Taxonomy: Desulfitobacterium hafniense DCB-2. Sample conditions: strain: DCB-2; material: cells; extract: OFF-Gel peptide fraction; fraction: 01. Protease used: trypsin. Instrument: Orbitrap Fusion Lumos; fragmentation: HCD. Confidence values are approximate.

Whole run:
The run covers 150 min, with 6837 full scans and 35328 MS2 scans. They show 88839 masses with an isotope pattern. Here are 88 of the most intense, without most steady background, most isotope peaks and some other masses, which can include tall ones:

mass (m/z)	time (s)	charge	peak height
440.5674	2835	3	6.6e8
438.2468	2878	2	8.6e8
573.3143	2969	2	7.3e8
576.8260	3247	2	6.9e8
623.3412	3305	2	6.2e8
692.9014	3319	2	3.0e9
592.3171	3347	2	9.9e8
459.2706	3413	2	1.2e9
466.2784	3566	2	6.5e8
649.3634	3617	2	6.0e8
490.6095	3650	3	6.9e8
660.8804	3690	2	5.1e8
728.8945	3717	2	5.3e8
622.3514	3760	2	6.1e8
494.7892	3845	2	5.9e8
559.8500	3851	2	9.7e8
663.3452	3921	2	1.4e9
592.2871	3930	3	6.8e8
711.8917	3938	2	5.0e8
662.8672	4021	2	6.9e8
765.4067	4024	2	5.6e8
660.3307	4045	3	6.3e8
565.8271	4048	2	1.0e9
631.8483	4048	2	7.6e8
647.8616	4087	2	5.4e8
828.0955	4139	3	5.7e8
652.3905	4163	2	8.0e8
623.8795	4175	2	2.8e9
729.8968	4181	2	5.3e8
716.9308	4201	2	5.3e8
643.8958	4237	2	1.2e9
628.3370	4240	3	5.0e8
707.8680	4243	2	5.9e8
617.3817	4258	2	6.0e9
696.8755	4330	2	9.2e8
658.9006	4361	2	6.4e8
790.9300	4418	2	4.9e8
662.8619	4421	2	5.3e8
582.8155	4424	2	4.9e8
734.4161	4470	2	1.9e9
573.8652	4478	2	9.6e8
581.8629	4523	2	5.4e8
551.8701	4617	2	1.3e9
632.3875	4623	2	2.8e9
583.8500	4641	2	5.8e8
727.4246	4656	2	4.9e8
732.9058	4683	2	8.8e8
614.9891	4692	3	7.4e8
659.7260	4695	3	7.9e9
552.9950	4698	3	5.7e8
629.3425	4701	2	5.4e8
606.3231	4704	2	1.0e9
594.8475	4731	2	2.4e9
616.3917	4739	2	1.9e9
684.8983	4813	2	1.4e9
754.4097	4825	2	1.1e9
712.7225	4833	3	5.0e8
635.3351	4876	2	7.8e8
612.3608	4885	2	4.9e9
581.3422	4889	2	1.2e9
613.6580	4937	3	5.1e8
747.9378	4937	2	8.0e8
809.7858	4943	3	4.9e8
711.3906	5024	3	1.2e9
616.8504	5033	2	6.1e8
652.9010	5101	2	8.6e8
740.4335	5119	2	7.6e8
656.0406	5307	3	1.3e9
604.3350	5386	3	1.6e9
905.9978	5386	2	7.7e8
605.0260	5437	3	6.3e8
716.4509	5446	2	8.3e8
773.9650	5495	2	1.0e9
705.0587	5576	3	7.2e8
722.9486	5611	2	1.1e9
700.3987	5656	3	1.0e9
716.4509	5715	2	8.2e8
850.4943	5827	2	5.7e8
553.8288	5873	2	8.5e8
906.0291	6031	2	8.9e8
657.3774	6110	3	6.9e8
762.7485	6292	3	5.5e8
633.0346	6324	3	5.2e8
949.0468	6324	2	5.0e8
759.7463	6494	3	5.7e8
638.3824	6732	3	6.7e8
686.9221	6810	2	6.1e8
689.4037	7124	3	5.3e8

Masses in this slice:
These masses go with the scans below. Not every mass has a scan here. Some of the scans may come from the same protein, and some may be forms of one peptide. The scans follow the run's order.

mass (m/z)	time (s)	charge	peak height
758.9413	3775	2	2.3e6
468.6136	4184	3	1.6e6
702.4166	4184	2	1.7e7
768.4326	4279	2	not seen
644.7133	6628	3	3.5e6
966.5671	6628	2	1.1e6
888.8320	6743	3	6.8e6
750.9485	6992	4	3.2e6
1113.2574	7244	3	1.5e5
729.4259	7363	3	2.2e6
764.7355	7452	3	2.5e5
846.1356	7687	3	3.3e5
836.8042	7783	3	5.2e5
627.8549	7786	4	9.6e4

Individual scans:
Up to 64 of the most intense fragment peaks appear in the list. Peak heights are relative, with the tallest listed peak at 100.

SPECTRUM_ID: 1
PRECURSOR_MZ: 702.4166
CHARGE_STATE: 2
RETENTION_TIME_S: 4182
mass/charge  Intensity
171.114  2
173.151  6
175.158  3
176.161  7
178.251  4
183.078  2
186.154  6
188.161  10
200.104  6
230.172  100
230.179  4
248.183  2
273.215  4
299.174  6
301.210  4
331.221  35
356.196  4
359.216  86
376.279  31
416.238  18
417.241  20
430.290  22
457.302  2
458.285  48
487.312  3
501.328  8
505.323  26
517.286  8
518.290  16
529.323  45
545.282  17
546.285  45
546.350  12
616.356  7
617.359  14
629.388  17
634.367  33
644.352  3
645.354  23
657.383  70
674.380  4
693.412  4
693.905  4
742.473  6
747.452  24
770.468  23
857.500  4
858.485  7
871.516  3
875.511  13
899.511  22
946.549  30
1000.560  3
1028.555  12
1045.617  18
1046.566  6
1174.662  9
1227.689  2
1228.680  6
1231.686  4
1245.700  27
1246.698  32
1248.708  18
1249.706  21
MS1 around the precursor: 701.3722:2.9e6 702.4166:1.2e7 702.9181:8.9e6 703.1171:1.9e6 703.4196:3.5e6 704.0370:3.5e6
Ranking:
#1 (tmt)-EVAQIEEK(tmt) (very high)
Source protein: Phosphoribulokinase/uridine kinase (Dhaf_3054, B8G016)
Annotated peaks:
171.11: internal-VA
200.10: internal-AQ
230.17: whole tag
299.17: internal-VAQ
331.22: a1
359.22: b1
376.28: y1
430.29: a2
458.29: b2
487.31: y2-H2O
501.33: a3
505.32: y2
529.32: b3
616.36: y3-H2O
629.39: a4
634.37: y3
657.38: b4
693.41: precursor-H2O++
693.91: precursor-NH3++
742.47: a5
747.45: y4
770.47: b5
857.50: y5-H2O
858.49: y5-NH3
871.52: a6
875.51: y5
899.51: b6
946.55: y6
1000.56: a7
1028.56: b7
1045.62: y7

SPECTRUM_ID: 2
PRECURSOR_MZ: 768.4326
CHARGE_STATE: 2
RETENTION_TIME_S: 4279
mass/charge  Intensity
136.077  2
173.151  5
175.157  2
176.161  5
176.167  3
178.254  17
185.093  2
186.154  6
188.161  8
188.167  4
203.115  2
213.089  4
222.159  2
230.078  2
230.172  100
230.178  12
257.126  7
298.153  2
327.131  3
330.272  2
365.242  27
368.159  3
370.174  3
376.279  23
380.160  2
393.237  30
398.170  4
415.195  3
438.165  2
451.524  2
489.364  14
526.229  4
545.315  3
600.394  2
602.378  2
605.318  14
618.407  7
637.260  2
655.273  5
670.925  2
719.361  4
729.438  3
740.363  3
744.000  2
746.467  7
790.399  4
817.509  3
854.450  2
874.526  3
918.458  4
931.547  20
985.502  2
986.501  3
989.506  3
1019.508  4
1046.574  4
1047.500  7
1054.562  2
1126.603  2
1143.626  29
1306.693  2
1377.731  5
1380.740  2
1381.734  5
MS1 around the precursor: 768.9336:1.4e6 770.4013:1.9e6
Ranking:
#1 (tmt)-YPDGGAQELK(tmt) (very high)
Source protein: Histidinol-phosphate aminotransferase (hisC, B8FP20)
Annotated peaks:
136.08: immonium Y
185.09: internal-PD-CO
213.09: internal-PD
230.08: internal-DGG
230.17: whole tag
257.13: internal-GAQ
327.13: internal-PDGG
365.24: a1
376.28: y1
393.24: b1
398.17: internal-PDGGA
489.36: y2
526.23: internal-PDGGAQ
600.39: y3-H2O
605.32: b3
618.41: y3
719.36: b5
729.44: y4-NH3
746.47: y4
790.40: b6
817.51: y5
874.53: y6
918.46: b7
931.55: y7
1019.51: a8
1046.57: y8
1047.50: b8
1126.60: y9-NH3
1143.63: y9

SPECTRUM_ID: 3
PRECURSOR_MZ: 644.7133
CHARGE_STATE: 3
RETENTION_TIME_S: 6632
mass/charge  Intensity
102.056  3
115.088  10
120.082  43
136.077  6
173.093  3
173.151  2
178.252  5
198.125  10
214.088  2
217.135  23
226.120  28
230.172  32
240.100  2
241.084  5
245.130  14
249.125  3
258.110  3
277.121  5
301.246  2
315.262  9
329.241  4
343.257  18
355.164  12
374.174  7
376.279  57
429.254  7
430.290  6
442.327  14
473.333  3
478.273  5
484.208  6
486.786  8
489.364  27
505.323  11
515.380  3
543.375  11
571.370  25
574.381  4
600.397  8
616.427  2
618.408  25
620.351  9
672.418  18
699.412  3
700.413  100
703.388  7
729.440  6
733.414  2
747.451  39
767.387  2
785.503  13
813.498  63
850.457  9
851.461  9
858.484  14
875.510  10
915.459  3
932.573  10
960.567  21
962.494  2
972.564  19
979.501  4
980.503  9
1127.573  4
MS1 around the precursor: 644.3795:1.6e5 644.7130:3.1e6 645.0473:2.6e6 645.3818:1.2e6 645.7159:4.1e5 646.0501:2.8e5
Ranking:
#1 (tmt)-IVEELFPQEEIK(tmt) (very high)
Source protein: Phosphoribulokinase/uridine kinase (Dhaf_3054, B8G016)
Annotated peaks:
102.06: immonium E
120.08: immonium F
198.13: internal-PQ-CO
217.14: internal-FP-CO
226.12: internal-PQ
230.17: whole tag
240.10: internal-QE-H2O
245.13: internal-FP
258.11: internal-QE
315.26: a1
343.26: b1
355.16: internal-PQE
376.28: y1
429.25: y5-H2O++
442.33: b2
478.27: y6-NH3++
484.21: internal-PQEE
486.79: y6++
489.36: y2
543.38: a3
571.37: b3
600.40: y3-H2O
618.41: y3
672.42: a4
700.41: b4
729.44: y4-H2O
747.45: y4
785.50: a5
813.50: b5
858.48: y5-NH3
875.51: y5
932.57: a6
960.57: b6
972.56: y6

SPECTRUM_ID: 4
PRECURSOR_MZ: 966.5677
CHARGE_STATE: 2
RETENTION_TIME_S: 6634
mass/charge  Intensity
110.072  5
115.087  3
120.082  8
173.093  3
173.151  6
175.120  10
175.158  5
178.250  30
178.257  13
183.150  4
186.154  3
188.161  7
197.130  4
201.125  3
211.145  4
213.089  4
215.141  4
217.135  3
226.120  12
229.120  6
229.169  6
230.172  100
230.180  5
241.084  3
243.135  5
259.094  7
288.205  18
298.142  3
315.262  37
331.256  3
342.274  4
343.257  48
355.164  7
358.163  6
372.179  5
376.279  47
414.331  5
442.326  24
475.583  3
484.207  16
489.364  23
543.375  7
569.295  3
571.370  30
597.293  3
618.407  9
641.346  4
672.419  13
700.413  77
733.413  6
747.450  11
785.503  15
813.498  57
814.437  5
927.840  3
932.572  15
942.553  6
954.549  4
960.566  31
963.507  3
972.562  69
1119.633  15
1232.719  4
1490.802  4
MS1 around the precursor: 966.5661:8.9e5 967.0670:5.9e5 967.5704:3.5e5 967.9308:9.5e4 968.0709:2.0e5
The same neutral mass as scan 3, at another charge and at about the same time. The peaks in common include that scan's b4, b5, b6, y1, y2, y3, y4 and y6.
Ranking:
#1 (tmt)-IVEELFPQEEIK(tmt) (very high)
Source protein: Phosphoribulokinase/uridine kinase (Dhaf_3054, B8G016)
Annotated peaks:
120.08: immonium F
201.13: internal-VE-CO
215.14: internal-EL-CO
226.12: internal-PQ
229.12: internal-VE
230.17: whole tag
241.08: internal-EE-H2O
243.14: internal-EL
259.09: internal-EE
315.26: a1
343.26: b1
355.16: internal-PQE
358.16: internal-VEE
372.18: internal-EEL
376.28: y1
414.33: a2
442.33: b2
484.21: internal-PQEE
489.36: y2
543.38: a3
571.37: b3
597.29: internal-PQEEI
618.41: y3
672.42: a4
700.41: b4
747.45: y4
785.50: a5
813.50: b5
932.57: a6
942.55: b6-H2O
954.55: y6-H2O
960.57: b6
972.56: y6
1119.63: y7
1232.72: y8
1490.80: y10

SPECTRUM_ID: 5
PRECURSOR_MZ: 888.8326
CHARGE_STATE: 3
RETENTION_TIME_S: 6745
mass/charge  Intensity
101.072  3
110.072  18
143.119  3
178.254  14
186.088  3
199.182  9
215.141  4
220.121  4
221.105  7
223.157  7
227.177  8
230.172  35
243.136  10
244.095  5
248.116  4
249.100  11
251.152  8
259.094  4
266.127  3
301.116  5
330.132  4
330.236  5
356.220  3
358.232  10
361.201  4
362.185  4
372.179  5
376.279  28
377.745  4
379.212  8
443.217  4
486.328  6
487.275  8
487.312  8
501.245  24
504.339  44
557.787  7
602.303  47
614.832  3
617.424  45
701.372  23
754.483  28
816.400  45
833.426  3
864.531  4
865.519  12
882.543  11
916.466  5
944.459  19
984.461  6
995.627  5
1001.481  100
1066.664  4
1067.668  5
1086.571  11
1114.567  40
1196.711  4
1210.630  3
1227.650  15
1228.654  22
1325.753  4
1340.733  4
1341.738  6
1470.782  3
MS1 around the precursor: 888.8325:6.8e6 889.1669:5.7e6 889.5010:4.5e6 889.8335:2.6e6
Ranking:
#1 (tmt)-QEDVDQGILLEEAIQHLQK(tmt) (very high)
Source protein: Exonuclease RNase T and DNA polymerase III (Dhaf_2950, B8FYQ0)
Annotated peaks:
101.07: immonium Q
110.07: immonium H
186.09: internal-QG
199.18: internal-IL-CO
215.14: internal-LE-CO
223.16: internal-HL-CO
227.18: internal-IL
230.17: whole tag
243.14: internal-LE
244.10: internal-DQ
251.15: internal-HL
259.09: internal-EE
266.13: internal-QH
301.12: internal-DQG
330.13: internal-DVD
330.24: a1
356.22: internal-LLE
358.23: b1
372.18: internal-LEE
376.28: y1
377.75: y4++
379.21: internal-IQH
443.22: internal-LEEA
486.33: y2-H2O
487.28: b2
487.31: y2-NH3
504.34: y2
602.30: b3
617.42: y3
701.37: b4
754.48: y4
816.40: b5
865.52: y5-NH3
882.54: y5
916.47: a6
944.46: b6
984.46: b7-NH3
995.63: y6
1001.48: b7
1066.66: y7
1067.67: y7 iso1
1086.57: a8
1114.57: b8
1210.63: b9-NH3
1227.65: b9
1228.65: b9 iso1
1340.73: b10
1341.74: b10 iso1

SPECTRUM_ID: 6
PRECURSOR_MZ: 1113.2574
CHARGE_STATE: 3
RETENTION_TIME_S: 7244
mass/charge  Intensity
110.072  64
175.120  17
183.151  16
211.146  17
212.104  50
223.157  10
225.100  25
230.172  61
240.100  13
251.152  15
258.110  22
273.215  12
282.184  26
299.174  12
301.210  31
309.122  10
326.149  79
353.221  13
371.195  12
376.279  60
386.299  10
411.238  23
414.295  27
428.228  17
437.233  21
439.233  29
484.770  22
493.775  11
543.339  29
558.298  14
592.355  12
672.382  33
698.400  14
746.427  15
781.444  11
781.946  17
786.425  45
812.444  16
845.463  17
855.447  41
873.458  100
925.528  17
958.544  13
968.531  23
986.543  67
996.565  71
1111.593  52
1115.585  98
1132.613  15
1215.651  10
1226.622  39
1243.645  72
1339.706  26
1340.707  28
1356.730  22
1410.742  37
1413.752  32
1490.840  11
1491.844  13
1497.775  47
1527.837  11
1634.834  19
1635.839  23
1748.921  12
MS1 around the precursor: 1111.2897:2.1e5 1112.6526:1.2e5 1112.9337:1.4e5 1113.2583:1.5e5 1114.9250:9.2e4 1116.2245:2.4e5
Ranking:
#1 (tmt)-AIEENSIEQIGILHSALDDAINAAQVM(ox)AR (high)
Source protein: Exonuclease RNase T and DNA polymerase III (Dhaf_2950, B8FYQ0)
Annotated peaks:
110.07: immonium H
175.12: y1
223.16: internal-LH-CO
225.10: internal-HS
230.17: whole tag
240.10: internal-EQ-H2O
251.15: internal-LH
258.11: internal-EQ
273.22: a1
299.17: internal-QIG
301.21: b1
371.20: internal-IEQ
386.30: a2
414.30: b2
543.34: b3
672.38: b4
698.40: y7-CH4SO
786.43: b5
812.44: y8-CH4SO
845.46: a6
855.45: b6-H2O
873.46: b6
925.53: y9-CH4SO
958.54: a7
968.53: b7-H2O
986.54: b7
996.57: y10-CH4SO
1111.59: y11-CH4SO
1115.59: b8
1215.65: a9
1226.62: b9-NH3
1243.65: b9
1339.71: b10-NH3
1340.71: b10-NH3 iso1
1356.73: b10
1410.74: y14-CH4SO
1413.75: b11
1497.78: y15-CH4SO
1634.83: y16-CH4SO
1635.84: y16-CH4SO iso1

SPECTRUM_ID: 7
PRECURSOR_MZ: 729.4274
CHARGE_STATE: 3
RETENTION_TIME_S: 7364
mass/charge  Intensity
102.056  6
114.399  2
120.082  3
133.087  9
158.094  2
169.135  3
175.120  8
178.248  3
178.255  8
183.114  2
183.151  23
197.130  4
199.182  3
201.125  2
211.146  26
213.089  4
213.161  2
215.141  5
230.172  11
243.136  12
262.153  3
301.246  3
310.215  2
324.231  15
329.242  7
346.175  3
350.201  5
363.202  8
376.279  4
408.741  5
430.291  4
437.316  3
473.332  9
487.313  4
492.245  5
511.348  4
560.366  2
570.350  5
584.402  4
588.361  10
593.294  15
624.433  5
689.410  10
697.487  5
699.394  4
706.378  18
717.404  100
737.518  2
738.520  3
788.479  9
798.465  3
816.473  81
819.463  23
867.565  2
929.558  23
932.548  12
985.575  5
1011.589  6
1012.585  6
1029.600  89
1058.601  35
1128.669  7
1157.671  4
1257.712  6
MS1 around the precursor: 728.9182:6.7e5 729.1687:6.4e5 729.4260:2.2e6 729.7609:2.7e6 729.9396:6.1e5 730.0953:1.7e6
Ranking:
#1 (tmt)-VTGTEVLEVPLLLTETSR (very high)
Source protein: Histidinol-phosphate aminotransferase (hisC, B8FP20)
Annotated peaks:
102.06: immonium E
158.09: y1-NH3
169.14: internal-VP-CO
175.12: y1
183.15: internal-PL-CO
197.13: internal-VP
211.15: internal-PL
213.16: internal-VL
215.14: internal-LT
230.17: whole tag
243.14: internal-LE
262.15: y2
301.25: a1
310.22: internal-VPL
324.23: internal-PLL
329.24: b1
346.18: y3-NH3
363.20: y3
430.29: b2
437.32: internal-PLLL
487.31: b3
492.25: y4
560.37: a4
570.35: b4-H2O
588.36: b4
593.29: y5
689.41: a5
699.39: b5-H2O
706.38: y6
717.40: b5
788.48: a6
798.47: b6-H2O
816.47: b6
819.46: y7
929.56: b7
932.55: y8
1011.59: y9-H2O
1012.59: y9-H2O iso1
1029.60: y9
1058.60: b8
1128.67: y10
1157.67: b9
1257.71: y11

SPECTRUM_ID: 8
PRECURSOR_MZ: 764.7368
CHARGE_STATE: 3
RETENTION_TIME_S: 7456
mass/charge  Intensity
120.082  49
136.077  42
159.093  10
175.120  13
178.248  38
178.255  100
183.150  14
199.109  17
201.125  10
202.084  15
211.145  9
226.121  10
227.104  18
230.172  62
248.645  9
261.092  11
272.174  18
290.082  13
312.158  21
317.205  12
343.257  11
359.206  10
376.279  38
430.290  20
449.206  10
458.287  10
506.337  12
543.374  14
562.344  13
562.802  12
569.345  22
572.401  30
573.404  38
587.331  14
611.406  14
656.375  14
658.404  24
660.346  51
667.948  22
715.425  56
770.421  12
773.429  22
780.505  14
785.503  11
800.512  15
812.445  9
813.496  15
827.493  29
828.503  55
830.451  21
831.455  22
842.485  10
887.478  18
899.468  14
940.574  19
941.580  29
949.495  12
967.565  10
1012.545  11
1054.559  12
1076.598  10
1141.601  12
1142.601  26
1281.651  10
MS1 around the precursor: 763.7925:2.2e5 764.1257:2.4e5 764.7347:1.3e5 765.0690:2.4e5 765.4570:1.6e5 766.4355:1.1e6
Ranking:
#1 (tmt)-SILDGIYC(cam)ELENSPLSPR (very high)
Source protein: Phosphoribulokinase/uridine kinase (Dhaf_3054, B8G016)
Annotated peaks:
136.08: immonium Y
175.12: y1
230.17: whole tag
272.17: y2
317.21: b1
359.21: y3
430.29: b2
449.21: internal-DGIY
543.37: b3
569.35: y5
656.38: y6
658.40: b4
715.43: b5
770.42: y7
800.51: a6
828.50: b6
899.47: y8
1012.55: y9
1141.60: y10

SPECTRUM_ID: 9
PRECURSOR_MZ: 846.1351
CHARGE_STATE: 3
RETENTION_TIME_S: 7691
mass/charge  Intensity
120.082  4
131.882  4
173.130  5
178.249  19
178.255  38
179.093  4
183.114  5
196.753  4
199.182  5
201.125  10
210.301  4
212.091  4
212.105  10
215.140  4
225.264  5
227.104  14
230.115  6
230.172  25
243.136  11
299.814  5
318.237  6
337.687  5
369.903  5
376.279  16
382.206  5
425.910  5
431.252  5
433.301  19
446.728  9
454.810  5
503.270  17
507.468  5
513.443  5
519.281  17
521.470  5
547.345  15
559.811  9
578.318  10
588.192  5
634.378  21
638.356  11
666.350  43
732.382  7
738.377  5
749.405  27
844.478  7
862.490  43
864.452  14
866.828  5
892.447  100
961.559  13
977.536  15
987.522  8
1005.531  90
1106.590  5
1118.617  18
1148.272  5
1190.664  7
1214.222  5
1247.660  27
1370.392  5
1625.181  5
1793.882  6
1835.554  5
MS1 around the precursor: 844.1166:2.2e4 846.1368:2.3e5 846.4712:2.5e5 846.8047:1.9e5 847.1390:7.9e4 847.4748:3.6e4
Ranking:
#1 (tmt)-AW(diox)FPEIIEVGATVLDSNGK(tmt) (high)
Source protein: Exonuclease RNase T and DNA polymerase III (Dhaf_2950, B8FYQ0)
Annotated peaks:
120.08: immonium F
173.13: internal-TV-CO
183.11: internal-TV-H2O
201.13: internal-TV
212.11: internal-GAT-H2O
215.14: internal-EI-CO
227.10: internal-PE
230.12: internal-GAT
230.17: whole tag
243.14: internal-EI
376.28: y1
433.30: y2
519.28: b2
547.35: y3
634.38: y4
638.36: a3
666.35: b3
732.38: y5-NH3
749.41: y5
844.48: y6-H2O
862.49: y6
864.45: a5
892.45: b5
961.56: y7
977.54: a6
987.52: b6-H2O
1005.53: b6
1118.62: b7
1190.66: y10
1247.66: b8

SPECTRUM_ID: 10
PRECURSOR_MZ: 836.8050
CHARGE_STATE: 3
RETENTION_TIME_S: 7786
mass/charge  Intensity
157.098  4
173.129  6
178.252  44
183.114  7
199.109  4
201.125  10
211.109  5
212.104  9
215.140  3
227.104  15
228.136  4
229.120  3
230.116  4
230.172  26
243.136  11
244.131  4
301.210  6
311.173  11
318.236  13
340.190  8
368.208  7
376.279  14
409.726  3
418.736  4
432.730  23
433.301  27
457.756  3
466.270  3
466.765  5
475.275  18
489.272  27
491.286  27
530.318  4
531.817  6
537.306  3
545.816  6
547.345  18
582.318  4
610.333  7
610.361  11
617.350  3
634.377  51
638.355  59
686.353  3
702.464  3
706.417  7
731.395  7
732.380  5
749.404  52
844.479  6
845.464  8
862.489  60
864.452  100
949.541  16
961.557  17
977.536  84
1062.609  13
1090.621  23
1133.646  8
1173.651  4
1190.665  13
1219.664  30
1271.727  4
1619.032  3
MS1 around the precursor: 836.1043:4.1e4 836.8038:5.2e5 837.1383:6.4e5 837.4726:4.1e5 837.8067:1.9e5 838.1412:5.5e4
Against scan 9, the neutral mass is about 27.99 Da lighter. Shared peaks include scan 9's y1, y2, y3, y4, y5, y6, y7 and y10. Moved by the same mass: scan 9's b2 to 491.29, b3 to 638.36, b5 to 864.45, b6 to 977.54, b7 to 1090.62.
Ranking:
#1 (tmt)-AW(kyn)FPEIIEVGATVLDSNGK(tmt) (high)
Source protein: Exonuclease RNase T and DNA polymerase III (Dhaf_2950, B8FYQ0)
Annotated peaks:
157.10: internal-VG
173.13: internal-TV-CO
183.11: internal-TV-H2O
199.11: internal-PE-CO
201.13: internal-TV
211.11: internal-EV-H2O
212.10: internal-GAT-H2O
215.14: internal-EI-CO
227.10: internal-PE
228.14: internal-VGA
229.12: internal-EV
230.12: internal-GAT
230.17: whole tag
243.14: internal-EI
301.21: b1
340.19: internal-PEI
376.28: y1
433.30: y2
491.29: b2
530.32: y3-NH3
547.35: y3
582.32: internal-PEIIE
610.36: a3
617.35: y4-NH3
634.38: y4
638.36: b3
731.40: y5-H2O
732.38: y5-NH3
749.40: y5
844.48: y6-H2O
845.46: y6-NH3
862.49: y6
864.45: b5
949.54: a6
961.56: y7
977.54: b6
1062.61: y8
1090.62: b7
1133.65: y9
1173.65: y10-NH3
1190.67: y10
1219.66: b8
1271.73: y11-H2O

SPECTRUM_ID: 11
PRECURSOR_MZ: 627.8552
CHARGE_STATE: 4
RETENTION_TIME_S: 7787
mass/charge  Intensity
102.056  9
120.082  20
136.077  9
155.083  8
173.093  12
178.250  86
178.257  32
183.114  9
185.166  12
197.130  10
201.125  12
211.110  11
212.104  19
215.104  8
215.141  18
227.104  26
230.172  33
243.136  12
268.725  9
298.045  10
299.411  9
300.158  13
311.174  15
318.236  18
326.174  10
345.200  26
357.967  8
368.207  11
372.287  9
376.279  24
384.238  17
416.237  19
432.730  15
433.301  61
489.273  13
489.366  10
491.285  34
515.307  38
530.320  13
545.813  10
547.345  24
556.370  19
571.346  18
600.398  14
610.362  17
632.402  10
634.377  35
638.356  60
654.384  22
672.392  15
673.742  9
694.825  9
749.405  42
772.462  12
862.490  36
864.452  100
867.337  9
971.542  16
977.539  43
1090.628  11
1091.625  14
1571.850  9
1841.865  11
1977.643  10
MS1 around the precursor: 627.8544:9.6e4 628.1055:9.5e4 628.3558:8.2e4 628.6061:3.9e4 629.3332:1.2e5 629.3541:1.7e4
The same neutral mass as scan 10, in a different charge state and at about the same time. Shared peaks include scan 10's b6, b7, y1, y2, y3, y4, y5 and y6.
Ranking:
#1 (tmt)-AW(kyn)FPEIIEVGATVLDSNGK(tmt) (high)
Source protein: Exonuclease RNase T and DNA polymerase III (Dhaf_2950, B8FYQ0)
Annotated peaks:
102.06: immonium E
120.08: immonium F
230.17: whole tag
376.28: y1
433.30: y2
491.29: b2
530.32: y3-NH3
547.35: y3
610.36: a3
634.38: y4
638.36: b3
749.41: y5
862.49: y6
864.45: b5
977.54: b6
1090.63: b7
1091.63: b7 iso1

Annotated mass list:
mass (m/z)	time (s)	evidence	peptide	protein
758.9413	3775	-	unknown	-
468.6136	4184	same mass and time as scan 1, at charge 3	(tmt)-EVAQIEEK(tmt)	Phosphoribulokinase/uridine kinase (B8G016)
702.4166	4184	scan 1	(tmt)-EVAQIEEK(tmt)	Phosphoribulokinase/uridine kinase (B8G016)
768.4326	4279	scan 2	(tmt)-YPDGGAQELK(tmt)	hisC
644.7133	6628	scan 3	(tmt)-IVEELFPQEEIK(tmt)	Phosphoribulokinase/uridine kinase (B8G016)
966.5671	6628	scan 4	(tmt)-IVEELFPQEEIK(tmt)	Phosphoribulokinase/uridine kinase (B8G016)
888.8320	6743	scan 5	(tmt)-QEDVDQGILLEEAIQHLQK(tmt)	Exonuclease RNase T and DNA polymerase III (B8FYQ0)
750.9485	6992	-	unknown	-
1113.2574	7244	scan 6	(tmt)-AIEENSIEQIGILHSALDDAINAAQVM(ox)AR	Exonuclease RNase T and DNA polymerase III (B8FYQ0)
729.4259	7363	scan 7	(tmt)-VTGTEVLEVPLLLTETSR	hisC
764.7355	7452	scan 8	(tmt)-SILDGIYC(cam)ELENSPLSPR	Phosphoribulokinase/uridine kinase (B8G016)
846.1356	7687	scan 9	(tmt)-AW(diox)FPEIIEVGATVLDSNGK(tmt)	Exonuclease RNase T and DNA polymerase III (B8FYQ0)
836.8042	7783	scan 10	(tmt)-AW(kyn)FPEIIEVGATVLDSNGK(tmt)	Exonuclease RNase T and DNA polymerase III (B8FYQ0)
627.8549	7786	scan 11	(tmt)-AW(kyn)FPEIIEVGATVLDSNGK(tmt)	Exonuclease RNase T and DNA polymerase III (B8FYQ0)

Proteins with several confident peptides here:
- Scans 1, 3, 4 and 8: 3 peptides of Phosphoribulokinase/uridine kinase (Dhaf_3054, B8G016). These scans cover residues 22-33 and 37-62 of its 462 residues.
- Scans 2 and 7: 2 peptides of Histidinol-phosphate aminotransferase (hisC, B8FP20). These scans cover residues 59-68 and 122-139 of its 360 residues.
- Scans 5, 6, 9, 10 and 11: 3 peptides of Exonuclease RNase T and DNA polymerase III (Dhaf_2950, B8FYQ0). These scans cover residues 21-39, 70-88 and 147-175 of its 209 residues.